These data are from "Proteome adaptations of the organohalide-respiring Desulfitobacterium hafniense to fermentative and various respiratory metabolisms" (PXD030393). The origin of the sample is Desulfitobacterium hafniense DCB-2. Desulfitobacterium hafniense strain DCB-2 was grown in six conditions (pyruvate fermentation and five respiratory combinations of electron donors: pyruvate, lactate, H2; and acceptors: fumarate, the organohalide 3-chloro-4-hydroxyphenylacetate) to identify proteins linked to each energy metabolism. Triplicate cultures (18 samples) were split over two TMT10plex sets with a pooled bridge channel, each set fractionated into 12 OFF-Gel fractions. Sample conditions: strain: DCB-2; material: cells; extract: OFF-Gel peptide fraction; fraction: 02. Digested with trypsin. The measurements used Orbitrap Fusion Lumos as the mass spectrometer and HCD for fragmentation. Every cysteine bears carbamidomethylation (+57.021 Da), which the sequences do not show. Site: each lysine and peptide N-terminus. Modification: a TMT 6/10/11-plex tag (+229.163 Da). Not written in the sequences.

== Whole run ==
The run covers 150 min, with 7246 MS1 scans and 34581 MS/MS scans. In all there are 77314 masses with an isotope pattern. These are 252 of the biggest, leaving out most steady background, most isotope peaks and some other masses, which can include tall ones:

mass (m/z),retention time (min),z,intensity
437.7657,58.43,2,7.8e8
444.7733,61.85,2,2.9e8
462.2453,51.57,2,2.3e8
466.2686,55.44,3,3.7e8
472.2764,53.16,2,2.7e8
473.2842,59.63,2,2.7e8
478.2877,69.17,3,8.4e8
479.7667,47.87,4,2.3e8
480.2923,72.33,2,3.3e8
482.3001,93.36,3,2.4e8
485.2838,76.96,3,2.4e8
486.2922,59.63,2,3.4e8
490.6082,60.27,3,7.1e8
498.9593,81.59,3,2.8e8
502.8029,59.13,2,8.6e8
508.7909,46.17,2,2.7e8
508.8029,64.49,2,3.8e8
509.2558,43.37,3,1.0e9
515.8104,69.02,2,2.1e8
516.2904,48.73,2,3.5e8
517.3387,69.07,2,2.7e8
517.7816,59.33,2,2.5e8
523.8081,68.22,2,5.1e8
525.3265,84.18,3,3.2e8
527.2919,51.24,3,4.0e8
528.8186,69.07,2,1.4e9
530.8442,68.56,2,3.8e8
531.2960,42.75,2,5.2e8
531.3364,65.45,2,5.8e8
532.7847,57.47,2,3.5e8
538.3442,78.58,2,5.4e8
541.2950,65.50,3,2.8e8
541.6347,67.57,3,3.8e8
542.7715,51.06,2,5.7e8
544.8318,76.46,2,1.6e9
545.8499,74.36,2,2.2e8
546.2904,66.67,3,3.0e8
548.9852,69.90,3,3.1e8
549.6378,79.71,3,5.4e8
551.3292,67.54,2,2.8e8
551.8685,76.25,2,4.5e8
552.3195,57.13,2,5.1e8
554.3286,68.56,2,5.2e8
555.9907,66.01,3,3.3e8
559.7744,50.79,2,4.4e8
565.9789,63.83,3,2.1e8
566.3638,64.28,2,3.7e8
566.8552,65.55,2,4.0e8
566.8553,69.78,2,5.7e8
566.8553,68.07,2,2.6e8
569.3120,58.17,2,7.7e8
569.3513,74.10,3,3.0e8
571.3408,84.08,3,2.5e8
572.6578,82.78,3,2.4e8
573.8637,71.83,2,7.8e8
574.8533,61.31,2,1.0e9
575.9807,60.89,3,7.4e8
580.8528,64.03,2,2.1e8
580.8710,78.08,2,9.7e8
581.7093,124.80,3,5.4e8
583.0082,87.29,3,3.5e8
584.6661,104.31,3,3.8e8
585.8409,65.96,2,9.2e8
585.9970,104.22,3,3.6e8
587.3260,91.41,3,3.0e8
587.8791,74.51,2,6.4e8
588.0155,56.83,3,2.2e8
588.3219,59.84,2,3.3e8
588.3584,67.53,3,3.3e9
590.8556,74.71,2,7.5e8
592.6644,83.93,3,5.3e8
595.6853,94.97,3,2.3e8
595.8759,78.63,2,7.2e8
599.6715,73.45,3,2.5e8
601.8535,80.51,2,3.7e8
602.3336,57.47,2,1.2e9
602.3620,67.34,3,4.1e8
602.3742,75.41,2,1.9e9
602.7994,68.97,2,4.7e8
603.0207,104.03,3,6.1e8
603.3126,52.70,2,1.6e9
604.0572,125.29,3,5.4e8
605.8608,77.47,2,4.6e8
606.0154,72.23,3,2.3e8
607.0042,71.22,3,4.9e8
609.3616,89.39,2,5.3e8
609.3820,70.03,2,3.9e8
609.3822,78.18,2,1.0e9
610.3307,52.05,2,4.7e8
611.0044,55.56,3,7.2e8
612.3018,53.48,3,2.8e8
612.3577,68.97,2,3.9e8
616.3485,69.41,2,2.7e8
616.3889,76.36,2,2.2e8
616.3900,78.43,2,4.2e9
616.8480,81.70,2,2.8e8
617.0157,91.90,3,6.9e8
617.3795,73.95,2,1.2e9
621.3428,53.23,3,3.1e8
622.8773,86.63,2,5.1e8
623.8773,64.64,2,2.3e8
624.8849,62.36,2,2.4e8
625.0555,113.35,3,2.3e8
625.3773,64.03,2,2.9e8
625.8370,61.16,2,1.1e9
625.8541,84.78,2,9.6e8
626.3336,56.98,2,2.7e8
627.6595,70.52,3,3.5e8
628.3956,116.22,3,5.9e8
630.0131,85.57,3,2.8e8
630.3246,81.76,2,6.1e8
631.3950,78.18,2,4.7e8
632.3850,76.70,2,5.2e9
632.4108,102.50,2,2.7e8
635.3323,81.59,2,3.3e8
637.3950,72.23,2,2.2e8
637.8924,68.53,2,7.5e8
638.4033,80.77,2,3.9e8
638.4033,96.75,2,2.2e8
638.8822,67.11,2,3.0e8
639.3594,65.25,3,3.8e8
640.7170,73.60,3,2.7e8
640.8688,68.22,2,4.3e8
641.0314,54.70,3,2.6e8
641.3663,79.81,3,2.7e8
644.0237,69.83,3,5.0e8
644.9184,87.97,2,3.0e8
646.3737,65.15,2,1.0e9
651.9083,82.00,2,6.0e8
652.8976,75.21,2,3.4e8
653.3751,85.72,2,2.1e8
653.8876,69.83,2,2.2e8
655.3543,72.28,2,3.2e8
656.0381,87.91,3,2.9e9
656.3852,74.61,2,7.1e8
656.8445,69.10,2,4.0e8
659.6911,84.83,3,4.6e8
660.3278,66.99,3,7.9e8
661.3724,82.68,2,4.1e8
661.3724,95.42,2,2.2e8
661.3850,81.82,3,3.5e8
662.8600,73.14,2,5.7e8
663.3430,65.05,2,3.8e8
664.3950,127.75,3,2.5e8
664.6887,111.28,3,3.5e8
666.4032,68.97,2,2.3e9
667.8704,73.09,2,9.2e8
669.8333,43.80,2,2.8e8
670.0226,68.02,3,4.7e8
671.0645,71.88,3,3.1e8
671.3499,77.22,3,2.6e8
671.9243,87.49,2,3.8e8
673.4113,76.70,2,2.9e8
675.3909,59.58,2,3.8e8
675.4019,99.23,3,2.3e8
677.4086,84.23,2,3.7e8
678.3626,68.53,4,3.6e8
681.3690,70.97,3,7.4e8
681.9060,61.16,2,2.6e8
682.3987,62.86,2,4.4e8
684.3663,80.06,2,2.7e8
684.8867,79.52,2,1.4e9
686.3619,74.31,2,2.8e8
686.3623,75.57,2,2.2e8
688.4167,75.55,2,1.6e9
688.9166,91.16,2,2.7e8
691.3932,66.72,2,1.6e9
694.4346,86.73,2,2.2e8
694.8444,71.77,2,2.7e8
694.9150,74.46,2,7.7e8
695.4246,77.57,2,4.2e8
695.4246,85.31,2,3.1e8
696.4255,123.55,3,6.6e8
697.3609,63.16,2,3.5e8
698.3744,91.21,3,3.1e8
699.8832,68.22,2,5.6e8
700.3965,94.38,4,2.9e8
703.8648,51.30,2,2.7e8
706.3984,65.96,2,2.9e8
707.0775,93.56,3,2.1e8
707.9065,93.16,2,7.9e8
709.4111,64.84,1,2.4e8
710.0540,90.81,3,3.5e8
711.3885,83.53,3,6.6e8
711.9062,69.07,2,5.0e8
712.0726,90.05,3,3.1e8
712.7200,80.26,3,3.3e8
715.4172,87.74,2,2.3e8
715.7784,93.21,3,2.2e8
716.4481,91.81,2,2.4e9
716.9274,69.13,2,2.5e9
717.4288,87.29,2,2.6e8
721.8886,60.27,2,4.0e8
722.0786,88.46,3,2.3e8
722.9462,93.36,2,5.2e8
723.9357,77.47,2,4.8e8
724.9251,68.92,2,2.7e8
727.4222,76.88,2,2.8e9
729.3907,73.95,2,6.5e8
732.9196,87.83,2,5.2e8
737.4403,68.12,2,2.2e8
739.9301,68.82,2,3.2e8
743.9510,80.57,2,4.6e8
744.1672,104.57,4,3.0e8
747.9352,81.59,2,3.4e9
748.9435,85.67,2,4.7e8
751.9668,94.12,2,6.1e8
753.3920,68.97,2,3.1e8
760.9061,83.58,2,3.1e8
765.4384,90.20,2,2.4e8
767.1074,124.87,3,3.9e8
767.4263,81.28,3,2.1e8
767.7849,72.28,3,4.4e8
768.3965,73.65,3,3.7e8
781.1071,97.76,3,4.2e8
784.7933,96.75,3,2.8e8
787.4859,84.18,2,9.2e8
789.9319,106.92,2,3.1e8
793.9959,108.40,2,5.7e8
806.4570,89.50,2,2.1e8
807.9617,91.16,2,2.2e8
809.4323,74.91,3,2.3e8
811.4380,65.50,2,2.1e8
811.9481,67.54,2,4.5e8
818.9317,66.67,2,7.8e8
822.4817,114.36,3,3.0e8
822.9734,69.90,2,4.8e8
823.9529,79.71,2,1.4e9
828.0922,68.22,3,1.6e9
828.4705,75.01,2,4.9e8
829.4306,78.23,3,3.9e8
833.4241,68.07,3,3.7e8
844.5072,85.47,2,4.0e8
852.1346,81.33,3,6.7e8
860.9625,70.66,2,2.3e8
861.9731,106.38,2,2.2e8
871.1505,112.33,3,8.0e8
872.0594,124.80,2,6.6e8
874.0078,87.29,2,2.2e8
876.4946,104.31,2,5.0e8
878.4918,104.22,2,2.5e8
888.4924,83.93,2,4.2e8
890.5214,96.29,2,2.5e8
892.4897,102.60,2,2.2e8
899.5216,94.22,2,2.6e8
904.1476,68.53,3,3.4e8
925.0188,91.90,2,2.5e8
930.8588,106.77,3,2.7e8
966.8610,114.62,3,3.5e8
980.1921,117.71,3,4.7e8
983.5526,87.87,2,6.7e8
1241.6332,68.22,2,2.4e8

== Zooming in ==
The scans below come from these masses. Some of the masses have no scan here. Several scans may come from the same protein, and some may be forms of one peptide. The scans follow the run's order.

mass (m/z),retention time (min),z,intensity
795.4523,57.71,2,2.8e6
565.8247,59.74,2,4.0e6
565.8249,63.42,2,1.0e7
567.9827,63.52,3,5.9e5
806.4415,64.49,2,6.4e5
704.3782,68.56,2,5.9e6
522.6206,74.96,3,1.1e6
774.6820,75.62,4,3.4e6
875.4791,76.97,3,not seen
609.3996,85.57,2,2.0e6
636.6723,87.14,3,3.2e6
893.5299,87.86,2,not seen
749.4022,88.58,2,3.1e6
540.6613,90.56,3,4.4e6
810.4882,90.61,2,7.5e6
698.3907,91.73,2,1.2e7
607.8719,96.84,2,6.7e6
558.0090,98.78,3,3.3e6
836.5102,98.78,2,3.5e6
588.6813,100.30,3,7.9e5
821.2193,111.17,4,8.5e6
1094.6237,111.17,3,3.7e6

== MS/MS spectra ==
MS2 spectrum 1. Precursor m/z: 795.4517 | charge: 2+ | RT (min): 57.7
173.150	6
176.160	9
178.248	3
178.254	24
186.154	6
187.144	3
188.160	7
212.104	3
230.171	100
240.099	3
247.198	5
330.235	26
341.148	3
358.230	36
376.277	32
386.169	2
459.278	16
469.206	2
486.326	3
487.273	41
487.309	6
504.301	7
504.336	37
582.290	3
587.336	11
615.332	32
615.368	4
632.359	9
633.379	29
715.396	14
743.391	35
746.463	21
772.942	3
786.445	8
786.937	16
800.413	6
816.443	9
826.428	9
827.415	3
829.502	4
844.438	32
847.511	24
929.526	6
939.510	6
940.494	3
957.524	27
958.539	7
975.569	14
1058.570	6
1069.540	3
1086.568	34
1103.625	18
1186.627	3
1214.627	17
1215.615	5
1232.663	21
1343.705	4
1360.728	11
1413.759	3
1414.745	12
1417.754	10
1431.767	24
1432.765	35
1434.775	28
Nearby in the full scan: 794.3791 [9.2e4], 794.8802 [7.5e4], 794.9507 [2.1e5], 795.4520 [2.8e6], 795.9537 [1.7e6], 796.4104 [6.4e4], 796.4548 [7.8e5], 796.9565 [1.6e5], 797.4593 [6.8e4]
Fragment annotation: 376.28 = y(1), 504.34 = y(2), 633.38 = y(3), 746.46 = y(4), 847.51 = y(5), 975.57 = y(6), 1103.63 = y(7), 1232.66 = y(8), 358.23 = b(1), 487.27 = b(2), 615.33 = b(3), 743.39 = b(4), 844.44 = b(5), 957.52 = b(6), 1086.57 = b(7), 1214.63 = b(8), 486.33 = y(2)-18, 487.31 = y(2)-17, 615.37 = y(3)-18, 829.50 = y(5)-18, 958.54 = y(6)-17, 826.43 = b(5)-18, 827.42 = b(5)-17, 939.51 = b(6)-18, 940.49 = b(6)-17, 1069.54 = b(7)-17, 330.24 = a(1), 459.28 = a(2), 587.34 = a(3), 715.40 = a(4), 816.44 = a(5), 929.53 = a(6), 1058.57 = a(7), 1186.63 = a(8), 786.45 = precursor-18^2+, 786.94 = precursor-17^2+, 386.17 = EQQ internal, 230.17 = tag ion
Peptide: QEQQTLEQK (near certain)

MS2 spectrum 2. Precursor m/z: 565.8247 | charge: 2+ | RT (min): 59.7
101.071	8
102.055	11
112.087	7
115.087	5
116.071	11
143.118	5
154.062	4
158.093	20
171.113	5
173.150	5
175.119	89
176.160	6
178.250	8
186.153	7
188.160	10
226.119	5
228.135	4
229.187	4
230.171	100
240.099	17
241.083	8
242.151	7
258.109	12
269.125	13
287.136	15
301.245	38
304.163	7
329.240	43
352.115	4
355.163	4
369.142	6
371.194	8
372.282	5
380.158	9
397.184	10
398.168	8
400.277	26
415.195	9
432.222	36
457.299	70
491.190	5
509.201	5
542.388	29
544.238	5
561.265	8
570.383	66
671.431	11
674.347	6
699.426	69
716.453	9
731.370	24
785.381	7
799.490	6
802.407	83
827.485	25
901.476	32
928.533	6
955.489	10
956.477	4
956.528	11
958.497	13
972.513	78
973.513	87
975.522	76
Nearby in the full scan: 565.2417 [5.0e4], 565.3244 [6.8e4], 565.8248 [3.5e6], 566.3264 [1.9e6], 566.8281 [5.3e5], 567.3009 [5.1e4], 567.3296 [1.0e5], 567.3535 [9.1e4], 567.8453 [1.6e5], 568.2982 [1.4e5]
Fragment annotation: 175.12 = y(1), 304.16 = y(2), 432.22 = y(3), 561.27 = y(4), 674.35 = y(5), 731.37 = y(6), 802.41 = y(7), 329.24 = b(1), 400.28 = b(2), 457.30 = b(3), 570.38 = b(4), 699.43 = b(5), 827.49 = b(6), 956.53 = b(7), 158.09 = y(1)-17, 287.14 = y(2)-17, 415.20 = y(3)-17, 544.24 = y(4)-17, 785.38 = y(7)-17, 301.25 = a(1), 372.28 = a(2), 542.39 = a(4), 671.43 = a(5), 799.49 = a(6), 928.53 = a(7), 143.12 = GI-28 internal, 171.11 = GI internal, 240.10 = EQ-18 internal, 242.15 = AGI internal, 258.11 = EQ internal, 371.19 = IEQ internal, 101.07 = imm(Q), 102.06 = imm(E), 112.09 = imm(R-17), 230.17 = tag ion
Peptide: VAGIEQER (near certain)

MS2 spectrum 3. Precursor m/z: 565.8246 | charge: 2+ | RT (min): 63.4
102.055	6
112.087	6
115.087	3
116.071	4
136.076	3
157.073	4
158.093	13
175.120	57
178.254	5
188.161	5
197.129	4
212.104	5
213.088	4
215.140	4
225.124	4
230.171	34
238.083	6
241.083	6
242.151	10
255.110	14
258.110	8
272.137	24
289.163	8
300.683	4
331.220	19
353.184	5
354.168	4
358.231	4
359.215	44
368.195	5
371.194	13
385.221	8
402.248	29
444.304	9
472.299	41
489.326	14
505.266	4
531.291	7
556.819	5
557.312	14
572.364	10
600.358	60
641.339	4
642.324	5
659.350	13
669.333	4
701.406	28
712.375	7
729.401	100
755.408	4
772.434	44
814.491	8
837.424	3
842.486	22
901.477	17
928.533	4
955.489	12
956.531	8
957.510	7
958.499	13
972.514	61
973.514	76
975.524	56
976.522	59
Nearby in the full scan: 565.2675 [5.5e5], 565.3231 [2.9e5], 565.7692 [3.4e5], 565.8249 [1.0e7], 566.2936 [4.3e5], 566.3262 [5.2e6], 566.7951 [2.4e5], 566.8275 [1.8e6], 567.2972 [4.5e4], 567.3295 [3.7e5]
Fragment annotation: 175.12 = y(1), 289.16 = y(2), 402.25 = y(3), 531.29 = y(4), 659.35 = y(5), 772.43 = y(6), 359.22 = b(1), 472.30 = b(2), 600.36 = b(3), 729.40 = b(4), 842.49 = b(5), 956.53 = b(6), 158.09 = y(1)-17, 272.14 = y(2)-17, 385.22 = y(3)-17, 641.34 = y(5)-18, 642.32 = y(5)-17, 755.41 = y(6)-17, 712.38 = b(4)-17, 331.22 = a(1), 444.30 = a(2), 572.36 = a(3), 701.41 = a(4), 814.49 = a(5), 928.53 = a(6), 556.82 = precursor-18^2+, 557.31 = precursor-17^2+, 242.15 = LQ internal, 258.11 = QE internal, 353.18 = LQE-18 internal, 371.19 = LQE internal, 102.06 = imm(E), 112.09 = imm(R-17), 230.17 = tag ion
Peptide: ELQELNR (near certain)

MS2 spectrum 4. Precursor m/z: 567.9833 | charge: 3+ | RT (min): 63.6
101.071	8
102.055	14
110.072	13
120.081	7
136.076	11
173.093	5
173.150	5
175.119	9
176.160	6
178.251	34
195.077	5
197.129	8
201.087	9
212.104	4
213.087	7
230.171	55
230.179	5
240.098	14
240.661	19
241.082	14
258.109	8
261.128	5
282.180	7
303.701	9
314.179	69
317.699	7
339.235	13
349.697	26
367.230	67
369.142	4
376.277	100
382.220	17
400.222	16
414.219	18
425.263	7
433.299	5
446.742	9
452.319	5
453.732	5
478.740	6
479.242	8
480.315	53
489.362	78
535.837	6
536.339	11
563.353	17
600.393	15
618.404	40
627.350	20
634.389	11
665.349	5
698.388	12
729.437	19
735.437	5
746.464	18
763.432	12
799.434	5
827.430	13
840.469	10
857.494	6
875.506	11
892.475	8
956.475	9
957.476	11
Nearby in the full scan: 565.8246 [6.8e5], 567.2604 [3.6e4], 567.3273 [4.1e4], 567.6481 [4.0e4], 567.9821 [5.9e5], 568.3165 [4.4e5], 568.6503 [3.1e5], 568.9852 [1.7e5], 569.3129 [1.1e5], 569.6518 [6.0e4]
Fragment annotation: 376.28 = y(1), 489.36 = y(2), 618.40 = y(3), 746.46 = y(4), 875.51 = y(5), 367.23 = b(1), 480.32 = b(2), 240.66 = b(2)^2+, 627.35 = b(3), 314.18 = b(3)^2+, 698.39 = b(4), 349.70 = b(4)^2+, 827.43 = b(5), 414.22 = b(5)^2+, 956.48 = b(6), 478.74 = b(6)^2+, 600.39 = y(3)-18, 729.44 = y(4)-17, 857.49 = y(5)-18, 563.35 = b(3)-64, 634.39 = b(4)-64, 763.43 = b(5)-64, 892.48 = b(6)-64, 339.24 = a(1), 452.32 = a(2), 799.43 = a(5), 173.09 = AE-28 internal, 201.09 = AE internal, 240.10 = EQ-18 internal, 258.11 = EQ internal, 261.13 = LM[+15.9949] internal, 101.07 = imm(Q), 102.06 = imm(E), 110.07 = imm(H), 230.17 = tag ion
Peptide: HLM[+15.9949]AEEQELK (near certain)

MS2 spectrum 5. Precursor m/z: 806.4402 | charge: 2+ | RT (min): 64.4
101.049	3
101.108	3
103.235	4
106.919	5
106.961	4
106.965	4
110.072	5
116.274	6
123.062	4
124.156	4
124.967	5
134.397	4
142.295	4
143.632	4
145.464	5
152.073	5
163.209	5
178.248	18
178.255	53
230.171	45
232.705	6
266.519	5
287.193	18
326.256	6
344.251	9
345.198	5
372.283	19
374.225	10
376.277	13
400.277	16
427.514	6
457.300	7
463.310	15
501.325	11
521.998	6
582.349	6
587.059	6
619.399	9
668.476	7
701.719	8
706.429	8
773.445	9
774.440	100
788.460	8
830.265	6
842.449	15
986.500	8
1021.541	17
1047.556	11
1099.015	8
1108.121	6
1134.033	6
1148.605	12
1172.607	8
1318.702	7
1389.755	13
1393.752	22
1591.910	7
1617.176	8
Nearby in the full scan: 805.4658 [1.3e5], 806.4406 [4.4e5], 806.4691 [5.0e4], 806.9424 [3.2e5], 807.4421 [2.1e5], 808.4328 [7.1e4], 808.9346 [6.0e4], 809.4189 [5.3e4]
Fragment annotation: 376.28 = y(1), 463.31 = y(2), 619.40 = y(4), 706.43 = y(5), 287.19 = b(1), 400.28 = b(2), 501.33 = b(3), 1047.56 = y(8)-64, 1148.61 = y(9)-64, 842.45 = b(6)-64, 986.50 = b(8)-64, 1172.61 = b(10)-64, 372.28 = a(2), 774.44 = precursor-64^2+, 230.17 = tag ion
Peptide: GITM[+15.9949]EESGVSK (near certain)

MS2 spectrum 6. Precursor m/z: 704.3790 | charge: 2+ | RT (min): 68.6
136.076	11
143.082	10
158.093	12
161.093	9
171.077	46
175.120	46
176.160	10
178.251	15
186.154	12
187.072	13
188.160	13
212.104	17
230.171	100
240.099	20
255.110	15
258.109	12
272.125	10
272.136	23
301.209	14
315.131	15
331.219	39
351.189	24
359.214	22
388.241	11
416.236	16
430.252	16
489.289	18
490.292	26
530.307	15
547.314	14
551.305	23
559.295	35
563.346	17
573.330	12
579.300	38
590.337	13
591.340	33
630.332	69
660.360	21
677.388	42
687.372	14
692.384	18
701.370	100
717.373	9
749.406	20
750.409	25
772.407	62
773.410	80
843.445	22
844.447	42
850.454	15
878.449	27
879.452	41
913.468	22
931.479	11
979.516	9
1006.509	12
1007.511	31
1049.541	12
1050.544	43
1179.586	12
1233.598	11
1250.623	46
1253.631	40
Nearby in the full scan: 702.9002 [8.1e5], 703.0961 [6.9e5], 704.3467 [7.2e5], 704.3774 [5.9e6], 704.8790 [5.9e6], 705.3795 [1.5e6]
Fragment annotation: 175.12 = y(1), 530.31 = y(4), 1049.54 = y(9), 359.21 = b(1), 416.24 = b(2), 579.30 = b(3), 692.38 = b(4), 749.41 = b(5), 878.45 = b(6), 1006.51 = b(7), 158.09 = y(1)-17, 272.14 = y(2)-17, 331.22 = a(1), 388.24 = a(2), 551.31 = a(3), 850.45 = a(6), 315.13 = GEQ internal, 136.08 = imm(Y), 230.17 = tag ion
Peptide: EGYLGEQINR (near certain)

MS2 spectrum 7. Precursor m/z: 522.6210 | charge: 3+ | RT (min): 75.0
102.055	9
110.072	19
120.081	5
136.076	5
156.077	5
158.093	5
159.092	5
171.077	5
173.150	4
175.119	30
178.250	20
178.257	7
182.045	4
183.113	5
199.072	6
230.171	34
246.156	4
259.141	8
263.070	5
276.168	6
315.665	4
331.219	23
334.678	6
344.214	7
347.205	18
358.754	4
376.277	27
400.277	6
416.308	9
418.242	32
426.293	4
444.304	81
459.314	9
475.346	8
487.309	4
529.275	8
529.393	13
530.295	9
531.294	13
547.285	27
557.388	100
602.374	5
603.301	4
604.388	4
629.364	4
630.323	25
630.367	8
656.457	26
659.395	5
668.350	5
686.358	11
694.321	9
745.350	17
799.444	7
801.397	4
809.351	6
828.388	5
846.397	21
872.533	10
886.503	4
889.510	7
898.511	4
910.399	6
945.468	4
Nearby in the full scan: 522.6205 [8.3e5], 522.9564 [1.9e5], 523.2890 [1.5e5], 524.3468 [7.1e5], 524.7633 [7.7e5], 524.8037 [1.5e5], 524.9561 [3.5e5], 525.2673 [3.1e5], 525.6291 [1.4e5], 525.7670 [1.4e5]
Fragment annotation: 175.12 = y(1), 276.17 = y(2), 347.21 = y(3), 418.24 = y(4), 547.29 = y(5), 694.32 = y(6), 809.35 = y(7), 910.40 = y(8), 331.22 = b(1), 444.30 = b(2), 557.39 = b(3), 656.46 = b(4), 872.53 = b(6), 158.09 = y(1)-17, 259.14 = y(2)-17, 529.28 = y(5)-18, 630.32 = y(6)-64, 745.35 = y(7)-64, 846.40 = y(8)-64, 945.47 = y(9)-64, 426.29 = b(2)-18, 416.31 = a(2), 529.39 = a(3), 263.07 = DM[+15.9949] internal, 102.06 = imm(E), 230.17 = tag ion
Peptide: TLIVTDM[+15.9949]EAATR (near certain)

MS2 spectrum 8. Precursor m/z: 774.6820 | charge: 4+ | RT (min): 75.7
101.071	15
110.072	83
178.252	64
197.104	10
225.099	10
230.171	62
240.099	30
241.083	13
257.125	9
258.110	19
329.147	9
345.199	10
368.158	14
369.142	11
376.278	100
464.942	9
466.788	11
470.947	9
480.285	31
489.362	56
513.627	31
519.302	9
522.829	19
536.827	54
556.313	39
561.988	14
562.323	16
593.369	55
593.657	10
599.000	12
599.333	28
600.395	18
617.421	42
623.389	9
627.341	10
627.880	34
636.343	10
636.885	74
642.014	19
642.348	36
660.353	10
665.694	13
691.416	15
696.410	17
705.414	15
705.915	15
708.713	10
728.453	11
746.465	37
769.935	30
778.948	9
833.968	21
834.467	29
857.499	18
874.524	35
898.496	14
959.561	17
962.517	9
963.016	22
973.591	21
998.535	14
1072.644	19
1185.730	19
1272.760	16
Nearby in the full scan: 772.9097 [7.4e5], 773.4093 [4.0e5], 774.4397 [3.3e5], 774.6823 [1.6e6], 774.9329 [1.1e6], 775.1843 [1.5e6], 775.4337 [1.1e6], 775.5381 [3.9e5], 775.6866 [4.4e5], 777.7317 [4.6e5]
Fragment annotation: 376.28 = y(1), 489.36 = y(2), 617.42 = y(3), 746.47 = y(4), 874.52 = y(5), 973.59 = y(6), 345.20 = b(1), 959.56 = b(5), 480.29 = b(5)^2+, 1072.64 = b(6), 536.83 = b(6)^2+, 1185.73 = b(7), 593.37 = b(7)^2+, 1272.76 = b(8), 636.89 = b(8)^2+, 705.41 = b(9)^2+, 769.94 = b(10)^2+, 513.63 = b(10)^3+, 833.97 = b(11)^2+, 556.31 = b(11)^3+, 599.00 = b(12)^3+, 962.52 = b(13)^2+, 642.01 = b(13)^3+, 665.69 = b(14)^3+, 600.40 = y(3)-17, 728.45 = y(4)-18, 857.50 = y(5)-17, 627.88 = b(8)-18^2+, 696.41 = b(9)-18^2+, 197.10 = SH-28 internal, 225.10 = SH internal, 240.10 = EQ-18 internal, 257.13 = QQ internal, 258.11 = EQ internal, 329.15 = QEA internal, 101.07 = imm(Q), 110.07 = imm(H), 230.17 = tag ion, 642.35 = b(13)^3+ isotope, 705.92 = b(9)^2+ isotope, 834.47 = b(11)^2+ isotope
Peptide: DKEGALLSHEQQEAQVQEQLK (near certain)

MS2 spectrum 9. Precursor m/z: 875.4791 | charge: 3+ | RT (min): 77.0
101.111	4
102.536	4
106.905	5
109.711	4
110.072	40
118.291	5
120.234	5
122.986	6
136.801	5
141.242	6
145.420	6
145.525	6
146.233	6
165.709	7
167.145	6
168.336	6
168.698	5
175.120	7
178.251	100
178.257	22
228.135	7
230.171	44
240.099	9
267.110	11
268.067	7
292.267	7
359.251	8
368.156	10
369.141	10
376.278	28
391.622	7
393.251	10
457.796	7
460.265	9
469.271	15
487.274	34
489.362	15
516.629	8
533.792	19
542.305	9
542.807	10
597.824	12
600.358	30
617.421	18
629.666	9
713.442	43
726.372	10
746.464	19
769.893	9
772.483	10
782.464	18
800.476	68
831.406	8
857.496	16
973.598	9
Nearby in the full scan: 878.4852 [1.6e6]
Fragment annotation: 376.28 = y(1), 489.36 = y(2), 617.42 = y(3), 746.46 = y(4), 973.60 = y(6), 487.27 = b(3), 600.36 = b(4), 713.44 = b(5), 800.48 = b(6), 469.27 = b(7)^2+, 533.79 = b(8)^2+, 597.82 = b(9)^2+, 726.37 = b(11)^2+, 359.25 = y(1)-17, 857.50 = y(5)-17, 782.46 = b(6)-18, 460.27 = b(7)-18^2+, 772.48 = a(6), 228.14 = QV internal, 267.11 = HE internal, 110.07 = imm(H), 230.17 = tag ion
Peptide: EGALLSHEQQEAQVQEQLK at M+1 (near certain)

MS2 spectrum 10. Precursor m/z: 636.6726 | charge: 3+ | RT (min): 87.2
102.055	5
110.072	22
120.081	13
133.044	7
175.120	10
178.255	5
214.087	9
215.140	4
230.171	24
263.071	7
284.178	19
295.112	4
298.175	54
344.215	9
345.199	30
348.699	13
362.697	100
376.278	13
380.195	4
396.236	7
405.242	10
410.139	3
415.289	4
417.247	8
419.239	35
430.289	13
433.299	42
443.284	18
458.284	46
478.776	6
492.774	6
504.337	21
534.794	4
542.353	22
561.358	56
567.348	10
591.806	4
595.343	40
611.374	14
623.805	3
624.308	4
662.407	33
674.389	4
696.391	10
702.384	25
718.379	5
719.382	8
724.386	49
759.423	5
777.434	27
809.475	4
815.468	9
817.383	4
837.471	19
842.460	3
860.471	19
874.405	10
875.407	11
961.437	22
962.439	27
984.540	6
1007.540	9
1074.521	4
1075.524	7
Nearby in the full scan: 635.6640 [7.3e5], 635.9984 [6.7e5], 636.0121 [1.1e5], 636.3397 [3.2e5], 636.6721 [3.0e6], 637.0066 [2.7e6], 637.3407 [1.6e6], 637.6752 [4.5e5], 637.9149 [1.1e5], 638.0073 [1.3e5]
Fragment annotation: 376.28 = y(1), 433.30 = y(2), 504.34 = y(3), 561.36 = y(4), 662.41 = y(5), 777.43 = y(6), 345.20 = b(1), 458.28 = b(2), 595.34 = b(3), 298.18 = b(3)^2+, 724.39 = b(4), 362.70 = b(4)^2+, 837.47 = b(5), 419.24 = b(5)^2+, 984.54 = b(6), 492.77 = b(6)^2+, 623.81 = b(8)^2+, 415.29 = y(2)-18, 759.42 = y(6)-18, 860.47 = y(7)-64, 1007.54 = y(8)-64, 430.29 = a(2), 567.35 = a(3), 696.39 = a(4), 809.48 = a(5), 263.07 = M[+15.9949]D internal, 295.11 = FM[+15.9949] internal, 380.20 = IHE internal, 410.14 = FM[+15.9949]D internal, 102.06 = imm(E), 110.07 = imm(H), 120.08 = imm(F), 230.17 = tag ion, 624.31 = b(8)^2+ isotope
Peptide: DIHELFM[+15.9949]DTGAGK (near certain)

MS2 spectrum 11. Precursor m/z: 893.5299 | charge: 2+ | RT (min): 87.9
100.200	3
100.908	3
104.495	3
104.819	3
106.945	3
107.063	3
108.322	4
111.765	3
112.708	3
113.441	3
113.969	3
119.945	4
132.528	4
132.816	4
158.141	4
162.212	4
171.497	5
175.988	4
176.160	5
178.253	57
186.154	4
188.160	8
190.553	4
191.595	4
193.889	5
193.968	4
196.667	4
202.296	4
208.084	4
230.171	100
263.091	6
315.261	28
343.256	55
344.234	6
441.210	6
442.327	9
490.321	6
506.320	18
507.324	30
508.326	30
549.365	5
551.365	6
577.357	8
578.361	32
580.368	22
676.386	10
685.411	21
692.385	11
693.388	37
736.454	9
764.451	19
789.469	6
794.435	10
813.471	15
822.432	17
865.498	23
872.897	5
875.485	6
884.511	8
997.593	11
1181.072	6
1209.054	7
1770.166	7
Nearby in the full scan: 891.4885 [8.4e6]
Fragment annotation: 490.32 = y(2), 676.39 = y(4), 789.47 = y(5), 343.26 = b(1), 442.33 = b(2), 685.41 = b(4), 813.47 = b(5), 884.51 = b(6), 997.59 = b(7), 315.26 = a(1), 230.17 = tag ion
Peptide: LVQDQALLGENK (very likely)

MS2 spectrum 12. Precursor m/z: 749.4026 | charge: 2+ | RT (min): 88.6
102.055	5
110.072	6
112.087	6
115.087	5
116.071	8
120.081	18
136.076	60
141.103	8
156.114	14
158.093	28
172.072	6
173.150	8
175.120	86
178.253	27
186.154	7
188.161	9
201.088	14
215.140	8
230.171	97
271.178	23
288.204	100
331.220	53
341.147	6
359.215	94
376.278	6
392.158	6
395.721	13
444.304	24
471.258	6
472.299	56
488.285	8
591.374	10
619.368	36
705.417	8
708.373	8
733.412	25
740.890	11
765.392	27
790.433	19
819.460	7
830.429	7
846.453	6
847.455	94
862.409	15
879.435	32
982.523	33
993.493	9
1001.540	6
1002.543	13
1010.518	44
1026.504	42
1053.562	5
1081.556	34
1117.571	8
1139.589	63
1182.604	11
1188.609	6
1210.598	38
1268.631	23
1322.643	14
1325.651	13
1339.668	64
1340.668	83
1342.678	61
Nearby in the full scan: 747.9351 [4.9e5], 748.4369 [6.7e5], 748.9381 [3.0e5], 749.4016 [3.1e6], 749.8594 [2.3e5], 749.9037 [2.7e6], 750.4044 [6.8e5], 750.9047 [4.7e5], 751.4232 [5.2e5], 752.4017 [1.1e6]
Fragment annotation: 175.12 = y(1), 288.20 = y(2), 488.29 = y(4), 708.37 = y(6), 765.39 = y(7), 879.44 = y(8), 1026.50 = y(9), 1139.59 = y(10), 359.22 = b(1), 472.30 = b(2), 619.37 = b(3), 733.41 = b(4), 790.43 = b(5), 847.46 = b(6), 1010.52 = b(7), 1081.56 = b(8), 1210.60 = b(9), 158.09 = y(1)-17, 271.18 = y(2)-17, 471.26 = y(4)-17, 862.41 = y(8)-17, 830.43 = b(6)-17, 993.49 = b(7)-17, 331.22 = a(1), 444.30 = a(2), 591.37 = a(3), 705.42 = a(4), 819.46 = a(6), 982.52 = a(7), 1053.56 = a(8), 1182.60 = a(9), 740.89 = precursor-17^2+, 172.07 = NG internal, 201.09 = AE internal, 392.16 = NGGY internal, 102.06 = imm(E), 112.09 = imm(R-17), 120.08 = imm(F), 136.08 = imm(Y), 230.17 = tag ion
Peptide: ELFNGGYAELR (near certain)

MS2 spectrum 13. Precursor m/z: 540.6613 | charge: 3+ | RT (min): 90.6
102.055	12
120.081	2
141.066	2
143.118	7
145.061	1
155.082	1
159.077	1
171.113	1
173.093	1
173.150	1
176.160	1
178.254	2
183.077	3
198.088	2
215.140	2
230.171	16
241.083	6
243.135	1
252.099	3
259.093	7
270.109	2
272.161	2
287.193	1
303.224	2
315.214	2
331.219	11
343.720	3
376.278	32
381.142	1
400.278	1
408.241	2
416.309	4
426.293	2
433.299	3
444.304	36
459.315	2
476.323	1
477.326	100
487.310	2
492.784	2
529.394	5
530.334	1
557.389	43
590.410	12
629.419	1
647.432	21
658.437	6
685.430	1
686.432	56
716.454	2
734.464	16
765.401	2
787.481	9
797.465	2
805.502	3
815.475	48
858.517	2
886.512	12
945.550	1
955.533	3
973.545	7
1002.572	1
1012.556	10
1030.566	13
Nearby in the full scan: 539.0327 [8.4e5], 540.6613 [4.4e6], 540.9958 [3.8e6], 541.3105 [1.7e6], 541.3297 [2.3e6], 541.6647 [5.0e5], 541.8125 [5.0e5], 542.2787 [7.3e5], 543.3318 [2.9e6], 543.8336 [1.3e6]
Fragment annotation: 376.28 = y(1), 477.33 = y(2), 590.41 = y(3), 647.43 = y(4), 734.46 = y(5), 805.50 = y(6), 331.22 = b(1), 444.30 = b(2), 557.39 = b(3), 686.43 = b(4), 815.48 = b(5), 886.51 = b(6), 973.55 = b(7), 1030.57 = b(8), 459.32 = y(2)-18, 287.19 = y(3)-17^2+, 629.42 = y(4)-18, 315.21 = y(4)-18^2+, 716.45 = y(5)-18, 426.29 = b(2)-18, 797.47 = b(5)-18, 955.53 = b(7)-18, 1012.56 = b(8)-18, 303.22 = a(1), 416.31 = a(2), 529.39 = a(3), 658.44 = a(4), 787.48 = a(5), 858.52 = a(6), 945.55 = a(7), 1002.57 = a(8), 141.07 = AS-18 internal, 143.12 = GI-28 internal, 145.06 = SG internal, 159.08 = AS internal, 171.11 = GI internal, 215.14 = IT internal, 241.08 = EE-18 internal, 243.14 = IE internal, 259.09 = EE internal, 272.16 = GIT internal, 102.06 = imm(E), 230.17 = tag ion
Peptide: TLIEEASGITK (near certain)

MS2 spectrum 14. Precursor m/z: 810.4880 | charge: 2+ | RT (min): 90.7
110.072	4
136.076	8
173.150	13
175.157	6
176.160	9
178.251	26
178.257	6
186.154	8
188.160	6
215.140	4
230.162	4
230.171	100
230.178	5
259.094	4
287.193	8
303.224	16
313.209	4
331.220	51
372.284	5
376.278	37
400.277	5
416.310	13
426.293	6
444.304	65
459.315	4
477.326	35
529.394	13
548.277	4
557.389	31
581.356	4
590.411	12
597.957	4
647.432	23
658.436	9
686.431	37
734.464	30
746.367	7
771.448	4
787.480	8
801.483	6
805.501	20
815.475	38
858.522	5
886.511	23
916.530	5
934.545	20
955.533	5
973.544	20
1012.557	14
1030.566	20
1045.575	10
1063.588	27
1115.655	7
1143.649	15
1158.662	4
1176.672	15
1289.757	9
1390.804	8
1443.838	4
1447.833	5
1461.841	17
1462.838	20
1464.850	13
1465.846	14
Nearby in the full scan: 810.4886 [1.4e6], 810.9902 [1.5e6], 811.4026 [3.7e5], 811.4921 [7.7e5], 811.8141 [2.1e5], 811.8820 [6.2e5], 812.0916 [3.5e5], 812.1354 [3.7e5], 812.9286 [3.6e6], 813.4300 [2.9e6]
The same neutral mass as scan 13, in a different charge state and at about the same time. Recurring here: scan 13's b(7), b(8), y(1), y(2), y(3), y(4), y(5) and y(6).
Fragment annotation: 376.28 = y(1), 477.33 = y(2), 590.41 = y(3), 647.43 = y(4), 734.46 = y(5), 805.50 = y(6), 934.55 = y(7), 1063.59 = y(8), 1176.67 = y(9), 1289.76 = y(10), 331.22 = b(1), 444.30 = b(2), 557.39 = b(3), 686.43 = b(4), 815.48 = b(5), 886.51 = b(6), 973.54 = b(7), 1030.57 = b(8), 1143.65 = b(9), 459.32 = y(2)-18, 916.53 = y(7)-18, 1045.58 = y(8)-18, 1158.66 = y(9)-18, 426.29 = b(2)-18, 955.53 = b(7)-18, 1012.56 = b(8)-18, 303.22 = a(1), 416.31 = a(2), 529.39 = a(3), 658.44 = a(4), 787.48 = a(5), 858.52 = a(6), 1115.66 = a(9), 801.48 = precursor-18^2+, 215.14 = IT internal, 259.09 = EE internal, 230.17 = tag ion
Peptide: TLIEEASGITK (near certain)

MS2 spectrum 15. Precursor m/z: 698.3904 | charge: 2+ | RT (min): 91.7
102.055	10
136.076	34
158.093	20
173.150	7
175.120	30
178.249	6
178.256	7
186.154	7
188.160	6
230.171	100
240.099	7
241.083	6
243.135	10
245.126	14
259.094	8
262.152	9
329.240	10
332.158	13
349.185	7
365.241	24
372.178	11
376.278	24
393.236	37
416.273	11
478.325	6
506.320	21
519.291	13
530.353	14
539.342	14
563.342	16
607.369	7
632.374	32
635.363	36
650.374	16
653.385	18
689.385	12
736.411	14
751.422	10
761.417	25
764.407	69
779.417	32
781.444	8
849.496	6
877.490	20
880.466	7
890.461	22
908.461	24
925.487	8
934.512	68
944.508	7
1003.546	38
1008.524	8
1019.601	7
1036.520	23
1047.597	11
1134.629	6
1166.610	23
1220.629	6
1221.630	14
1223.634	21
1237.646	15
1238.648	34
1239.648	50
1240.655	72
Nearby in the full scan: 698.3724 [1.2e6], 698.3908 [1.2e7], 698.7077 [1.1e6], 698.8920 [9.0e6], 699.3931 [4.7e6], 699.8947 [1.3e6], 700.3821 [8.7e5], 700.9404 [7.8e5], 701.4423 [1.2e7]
Fragment annotation: 175.12 = y(1), 262.15 = y(2), 349.19 = y(3), 519.29 = y(5), 632.37 = y(6), 761.42 = y(7), 890.46 = y(8), 1003.55 = y(9), 393.24 = b(1), 506.32 = b(2), 635.36 = b(3), 764.41 = b(4), 877.49 = b(5), 934.51 = b(6), 1047.60 = b(7), 1134.63 = b(8), 158.09 = y(1)-17, 245.13 = y(2)-17, 332.16 = y(3)-17, 365.24 = a(1), 478.33 = a(2), 607.37 = a(3), 736.41 = a(4), 849.50 = a(5), 1019.60 = a(7), 689.39 = precursor-18^2+, 241.08 = EE-18 internal, 243.14 = LE internal, 259.09 = EE internal, 372.18 = LEE internal, 102.06 = imm(E), 136.08 = imm(Y), 230.17 = tag ion
Peptide: YLEELGLSSR (near certain)
Probable second peptide in the scan: VSFSEEQLYQNYK (3+, m/z 698.37): 376.28 = y(1), 416.27 = b(2), 539.34 = y(2), 563.34 = b(3), 650.37 = b(4), 653.39 = y(3), 779.42 = b(5), 781.44 = y(4), 908.46 = b(6), 944.51 = y(5), 1036.52 = b(7)

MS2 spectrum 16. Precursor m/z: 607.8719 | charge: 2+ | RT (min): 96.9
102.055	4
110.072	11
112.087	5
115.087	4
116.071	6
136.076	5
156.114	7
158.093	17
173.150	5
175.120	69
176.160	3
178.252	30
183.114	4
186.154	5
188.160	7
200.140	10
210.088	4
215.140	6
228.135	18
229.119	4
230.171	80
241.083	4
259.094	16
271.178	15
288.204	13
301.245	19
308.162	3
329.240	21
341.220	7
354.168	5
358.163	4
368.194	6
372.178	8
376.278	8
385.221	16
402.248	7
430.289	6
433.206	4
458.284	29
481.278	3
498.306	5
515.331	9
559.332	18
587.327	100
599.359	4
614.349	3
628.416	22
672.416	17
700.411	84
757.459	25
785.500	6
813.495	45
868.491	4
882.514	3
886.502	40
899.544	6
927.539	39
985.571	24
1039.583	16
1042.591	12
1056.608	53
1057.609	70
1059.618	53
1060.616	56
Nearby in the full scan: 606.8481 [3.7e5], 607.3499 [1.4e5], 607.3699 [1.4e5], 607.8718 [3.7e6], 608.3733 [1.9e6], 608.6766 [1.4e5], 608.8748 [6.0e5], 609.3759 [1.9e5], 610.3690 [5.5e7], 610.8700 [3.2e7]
Fragment annotation: 175.12 = y(1), 288.20 = y(2), 402.25 = y(3), 515.33 = y(4), 628.42 = y(5), 757.46 = y(6), 886.50 = y(7), 329.24 = b(1), 458.28 = b(2), 587.33 = b(3), 700.41 = b(4), 813.50 = b(5), 927.54 = b(6), 158.09 = y(1)-17, 271.18 = y(2)-17, 385.22 = y(3)-17, 498.31 = y(4)-17, 868.49 = y(7)-18, 301.25 = a(1), 430.29 = a(2), 559.33 = a(3), 672.42 = a(4), 785.50 = a(5), 899.54 = a(6), 599.36 = precursor-17^2+, 200.14 = LN-28 internal, 228.14 = LN internal, 241.08 = EE-18 internal, 259.09 = EE internal, 341.22 = ILN internal, 354.17 = EEI-18 internal, 372.18 = EEI internal, 102.06 = imm(E), 112.09 = imm(R-17), 230.17 = tag ion
Peptide: VEEILNLR (near certain)

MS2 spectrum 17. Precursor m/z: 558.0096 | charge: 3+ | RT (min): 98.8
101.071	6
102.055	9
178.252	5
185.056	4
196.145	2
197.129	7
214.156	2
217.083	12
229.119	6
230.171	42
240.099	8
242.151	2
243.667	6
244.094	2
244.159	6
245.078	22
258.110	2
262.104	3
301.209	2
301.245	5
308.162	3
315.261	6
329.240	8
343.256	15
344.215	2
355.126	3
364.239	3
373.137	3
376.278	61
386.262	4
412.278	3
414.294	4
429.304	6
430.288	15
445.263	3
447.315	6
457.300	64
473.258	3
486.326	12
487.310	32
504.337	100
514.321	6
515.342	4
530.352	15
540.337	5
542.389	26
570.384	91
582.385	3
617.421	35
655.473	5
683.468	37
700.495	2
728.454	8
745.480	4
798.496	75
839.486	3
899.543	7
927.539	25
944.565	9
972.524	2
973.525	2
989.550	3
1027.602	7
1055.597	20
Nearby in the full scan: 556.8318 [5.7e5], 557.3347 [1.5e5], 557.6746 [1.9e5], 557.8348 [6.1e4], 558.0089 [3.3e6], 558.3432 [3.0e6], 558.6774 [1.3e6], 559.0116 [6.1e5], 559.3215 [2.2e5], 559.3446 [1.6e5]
Fragment annotation: 376.28 = y(1), 504.34 = y(2), 617.42 = y(3), 745.48 = y(4), 989.55 = y(6), 343.26 = b(1), 457.30 = b(2), 570.38 = b(3), 683.47 = b(4), 798.50 = b(5), 927.54 = b(6), 1055.60 = b(7), 486.33 = y(2)-18, 487.31 = y(2)-17, 244.16 = y(2)-17^2+, 728.45 = y(4)-17, 972.52 = y(6)-17, 315.26 = a(1), 429.30 = a(2), 542.39 = a(3), 655.47 = a(4), 899.54 = a(6), 1027.60 = a(7), 214.16 = QI-28 internal, 217.08 = DE-28 internal, 229.12 = LD internal, 240.10 = EQ-18 internal, 242.15 = QI internal, 245.08 = DE internal, 258.11 = EQ internal, 355.13 = DEQ-18 internal, 373.14 = DEQ internal, 101.07 = imm(Q), 102.06 = imm(E), 230.17 = tag ion, 973.53 = y(6)-17 isotope
Peptide: LNLLDEQIQK (near certain)

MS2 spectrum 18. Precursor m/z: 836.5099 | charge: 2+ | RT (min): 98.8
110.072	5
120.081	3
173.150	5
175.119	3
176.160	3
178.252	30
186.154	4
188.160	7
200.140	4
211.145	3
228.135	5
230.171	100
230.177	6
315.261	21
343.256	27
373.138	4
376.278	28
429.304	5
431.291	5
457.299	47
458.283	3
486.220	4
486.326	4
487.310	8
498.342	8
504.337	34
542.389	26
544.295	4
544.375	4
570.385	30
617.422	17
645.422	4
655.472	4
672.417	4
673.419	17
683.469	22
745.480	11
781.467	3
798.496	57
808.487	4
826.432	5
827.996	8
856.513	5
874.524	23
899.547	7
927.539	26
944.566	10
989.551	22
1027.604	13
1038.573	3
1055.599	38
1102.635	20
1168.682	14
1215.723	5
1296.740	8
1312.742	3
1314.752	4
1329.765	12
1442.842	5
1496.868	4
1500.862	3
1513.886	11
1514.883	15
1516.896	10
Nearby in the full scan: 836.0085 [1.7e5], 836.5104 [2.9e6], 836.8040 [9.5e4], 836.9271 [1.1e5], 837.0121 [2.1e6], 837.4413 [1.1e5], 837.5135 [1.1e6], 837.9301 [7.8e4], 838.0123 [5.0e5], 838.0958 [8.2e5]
The same neutral mass as scan 17, in a different charge state and at about the same time. Shared peaks include that scan's b(5), b(6), b(7), y(1), y(2), y(3), y(4) and y(6).
Fragment annotation: 376.28 = y(1), 504.34 = y(2), 617.42 = y(3), 745.48 = y(4), 874.52 = y(5), 989.55 = y(6), 1102.64 = y(7), 1215.72 = y(8), 1329.77 = y(9), 343.26 = b(1), 457.30 = b(2), 570.39 = b(3), 683.47 = b(4), 798.50 = b(5), 927.54 = b(6), 1055.60 = b(7), 1168.68 = b(8), 1296.74 = b(9), 486.33 = y(2)-18, 487.31 = y(2)-17, 856.51 = y(5)-18, 1312.74 = y(9)-17, 781.47 = b(5)-17, 1038.57 = b(7)-17, 315.26 = a(1), 429.30 = a(2), 542.39 = a(3), 655.47 = a(4), 899.55 = a(6), 1027.60 = a(7), 828.00 = precursor-17^2+, 200.14 = NL-28 internal, 228.14 = NL internal, 373.14 = DEQ internal, 486.22 = LDEQ internal, 230.17 = tag ion
Peptide: LNLLDEQIQK (near certain)

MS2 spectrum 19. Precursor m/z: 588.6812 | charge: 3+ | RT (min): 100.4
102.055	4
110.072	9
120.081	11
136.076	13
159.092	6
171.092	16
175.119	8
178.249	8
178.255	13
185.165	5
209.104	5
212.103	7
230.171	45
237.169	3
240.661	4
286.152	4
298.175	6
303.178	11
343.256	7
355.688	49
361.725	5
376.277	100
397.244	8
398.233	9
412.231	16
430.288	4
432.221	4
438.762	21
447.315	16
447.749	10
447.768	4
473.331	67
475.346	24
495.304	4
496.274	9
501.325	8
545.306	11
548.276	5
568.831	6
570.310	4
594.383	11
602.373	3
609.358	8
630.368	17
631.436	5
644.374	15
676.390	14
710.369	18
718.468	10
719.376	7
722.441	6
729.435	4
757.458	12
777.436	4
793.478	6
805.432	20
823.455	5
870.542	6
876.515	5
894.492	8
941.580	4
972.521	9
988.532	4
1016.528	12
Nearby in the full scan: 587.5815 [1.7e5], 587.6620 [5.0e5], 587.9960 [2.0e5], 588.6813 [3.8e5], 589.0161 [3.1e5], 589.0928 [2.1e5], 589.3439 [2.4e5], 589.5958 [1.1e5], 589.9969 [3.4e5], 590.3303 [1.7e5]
Fragment annotation: 175.12 = y(1), 303.18 = y(2), 432.22 = y(3), 545.31 = y(4), 644.37 = y(5), 757.46 = y(6), 870.54 = y(7), 941.58 = y(8), 343.26 = b(1), 240.66 = b(2)^2+, 298.18 = b(3)^2+, 710.37 = b(4), 355.69 = b(4)^2+, 823.46 = b(5), 412.23 = b(5)^2+, 894.49 = b(6), 447.75 = b(6)^2+, 286.15 = y(2)-17, 102.06 = imm(E), 110.07 = imm(H), 230.17 = tag ion
Peptide: IHDDLALLVIEQR (near certain)

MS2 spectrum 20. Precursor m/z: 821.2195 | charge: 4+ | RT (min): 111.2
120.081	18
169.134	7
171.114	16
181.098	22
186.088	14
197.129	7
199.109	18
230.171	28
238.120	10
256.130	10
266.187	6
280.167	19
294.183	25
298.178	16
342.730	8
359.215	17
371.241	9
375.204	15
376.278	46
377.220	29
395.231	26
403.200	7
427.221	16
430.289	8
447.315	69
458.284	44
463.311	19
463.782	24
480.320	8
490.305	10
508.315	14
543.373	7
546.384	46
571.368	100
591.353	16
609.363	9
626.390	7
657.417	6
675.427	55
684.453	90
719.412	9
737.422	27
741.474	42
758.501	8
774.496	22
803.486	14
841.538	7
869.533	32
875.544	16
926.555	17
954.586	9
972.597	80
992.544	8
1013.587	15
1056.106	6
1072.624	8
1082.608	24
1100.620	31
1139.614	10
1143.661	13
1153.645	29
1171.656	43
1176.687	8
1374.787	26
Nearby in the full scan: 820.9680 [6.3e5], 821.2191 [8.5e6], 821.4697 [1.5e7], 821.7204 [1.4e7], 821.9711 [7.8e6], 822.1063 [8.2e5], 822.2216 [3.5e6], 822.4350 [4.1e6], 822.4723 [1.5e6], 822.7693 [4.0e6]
Fragment annotation: 376.28 = y(1), 447.32 = y(2), 546.38 = y(3), 675.43 = y(4), 774.50 = y(5), 875.54 = y(6), 972.60 = y(7), 1176.69 = y(9), 1374.79 = y(11), 1056.11 = y(18)^2+, 359.22 = b(1), 458.28 = b(2), 571.37 = b(3), 684.45 = b(4), 741.47 = b(5), 869.53 = b(6), 926.56 = b(7), 1013.59 = b(8), 1100.62 = b(9), 1171.66 = b(10), 657.42 = y(4)-18, 954.59 = y(7)-18, 1082.61 = b(9)-18, 1153.65 = b(10)-18, 430.29 = a(2), 543.37 = a(3), 841.54 = a(6), 1072.62 = a(9), 1143.66 = a(10), 169.13 = PV-28 internal, 171.11 = LG internal, 181.10 = PT-18 internal, 186.09 = GQ internal, 197.13 = PV internal, 199.11 = PT internal, 238.12 = SAP-18 internal, 256.13 = SAP internal, 280.17 = PVT-18 internal, 294.18 = PPV internal, 298.18 = PVT internal, 395.23 = PPVT internal, 403.20 = PTGF internal, 427.22 = PTVE internal, 508.32 = PPVTI internal, 609.36 = PPVTIT internal, 120.08 = imm(F), 230.17 = tag ion
Peptide: EVILGQGSSAPPVTITQPTGFPTVEVAK (near certain)

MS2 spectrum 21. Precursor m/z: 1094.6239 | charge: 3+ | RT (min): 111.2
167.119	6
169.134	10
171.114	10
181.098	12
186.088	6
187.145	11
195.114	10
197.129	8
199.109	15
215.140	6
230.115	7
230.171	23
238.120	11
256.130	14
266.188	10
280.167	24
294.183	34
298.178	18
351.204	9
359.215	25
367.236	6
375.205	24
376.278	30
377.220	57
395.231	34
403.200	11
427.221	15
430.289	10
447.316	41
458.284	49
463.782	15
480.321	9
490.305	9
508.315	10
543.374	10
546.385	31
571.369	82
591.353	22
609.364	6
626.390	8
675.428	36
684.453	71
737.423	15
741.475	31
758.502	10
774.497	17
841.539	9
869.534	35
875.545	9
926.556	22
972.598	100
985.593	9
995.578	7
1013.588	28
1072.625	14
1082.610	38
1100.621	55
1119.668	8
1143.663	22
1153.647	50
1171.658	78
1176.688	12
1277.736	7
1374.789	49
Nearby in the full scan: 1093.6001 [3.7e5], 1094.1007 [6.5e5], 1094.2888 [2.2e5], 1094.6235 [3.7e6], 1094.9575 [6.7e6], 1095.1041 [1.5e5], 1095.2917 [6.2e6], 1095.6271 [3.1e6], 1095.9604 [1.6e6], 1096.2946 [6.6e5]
Same neutral mass as scan 20, in a different charge state and at about the same time. Recurring here: scan 20's y(2), y(3), y(4), y(5), y(6), y(7), y(9) and y(11).
Fragment annotation: 376.28 = y(1), 447.32 = y(2), 546.39 = y(3), 675.43 = y(4), 774.50 = y(5), 875.55 = y(6), 972.60 = y(7), 1119.67 = y(8), 1176.69 = y(9), 1277.74 = y(10), 1374.79 = y(11), 359.22 = b(1), 458.28 = b(2), 571.37 = b(3), 684.45 = b(4), 741.48 = b(5), 869.53 = b(6), 926.56 = b(7), 1013.59 = b(8), 1100.62 = b(9), 1171.66 = b(10), 995.58 = b(8)-18, 1082.61 = b(9)-18, 1153.65 = b(10)-18, 430.29 = a(2), 543.37 = a(3), 841.54 = a(6), 985.59 = a(8), 1072.63 = a(9), 1143.66 = a(10), 167.12 = PP-28 internal, 169.13 = PV-28 internal, 171.11 = LG internal, 181.10 = PT-18 internal, 186.09 = GQ internal, 187.15 = TI-28 internal, 195.11 = PP internal, 197.13 = PV internal, 199.11 = PT internal, 215.14 = TI internal, 230.12 = TQ internal, 238.12 = SAP-18 internal, 256.13 = SAP internal, 280.17 = PVT-18 internal, 294.18 = PPV internal, 298.18 = PVT internal, 395.23 = PPVT internal, 403.20 = PTGF internal, 427.22 = PTVE internal, 508.32 = PPVTI internal, 609.36 = PPVTIT internal, 230.17 = tag ion
Peptide: EVILGQGSSAPPVTITQPTGFPTVEVAK (near certain)

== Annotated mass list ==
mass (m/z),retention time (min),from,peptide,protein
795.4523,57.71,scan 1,QEQQTLEQK,smc
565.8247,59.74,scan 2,VAGIEQER,smc
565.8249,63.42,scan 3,ELQELNR,smc
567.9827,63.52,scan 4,HLM[+15.9949]AEEQELK,smc
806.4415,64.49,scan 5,GITM[+15.9949]EESGVSK,smc
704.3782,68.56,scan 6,EGYLGEQINR,smc
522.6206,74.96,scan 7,TLIVTDM[+15.9949]EAATR,smc
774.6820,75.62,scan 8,DKEGALLSHEQQEAQVQEQLK,smc
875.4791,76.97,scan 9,EGALLSHEQQEAQVQEQLK at M+1,smc
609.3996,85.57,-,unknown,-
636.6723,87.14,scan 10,DIHELFM[+15.9949]DTGAGK,smc
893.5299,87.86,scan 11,LVQDQALLGENK,smc
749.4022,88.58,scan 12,ELFNGGYAELR,smc
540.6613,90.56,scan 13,TLIEEASGITK,smc
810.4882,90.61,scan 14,TLIEEASGITK,smc
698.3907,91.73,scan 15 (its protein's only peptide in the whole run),YLEELGLSSR,ABC transporter related (B8FQ30) (rests on one peptide)
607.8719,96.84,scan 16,VEEILNLR,smc
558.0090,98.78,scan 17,LNLLDEQIQK,smc
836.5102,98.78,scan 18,LNLLDEQIQK,smc
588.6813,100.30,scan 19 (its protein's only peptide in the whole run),IHDDLALLVIEQR,"Transcriptional regulator, GntR family (B8FSA8) (rests on one peptide)"
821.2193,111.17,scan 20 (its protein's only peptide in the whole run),EVILGQGSSAPPVTITQPTGFPTVEVAK,2-alkenal reductase (B8G0H3) (rests on one peptide)
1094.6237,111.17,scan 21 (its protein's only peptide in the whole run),EVILGQGSSAPPVTITQPTGFPTVEVAK,2-alkenal reductase (B8G0H3) (rests on one peptide)

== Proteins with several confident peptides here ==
- Scans 1, 2, 3, 4, 5, 6, 7, 8, 9, 10, 11, 12, 13, 14, 16, 17 and 18: 15 peptides of Chromosome partition protein Smc (smc, B8FRR8). These scans cover residues 131-143, 154-161, 167-177, 284-293, 319-328, 431-451, 484-490, 635-646, 727-736, 767-774, 844-855, 926-934, 1060-1070 and 1172-1182 of its 1198 residues.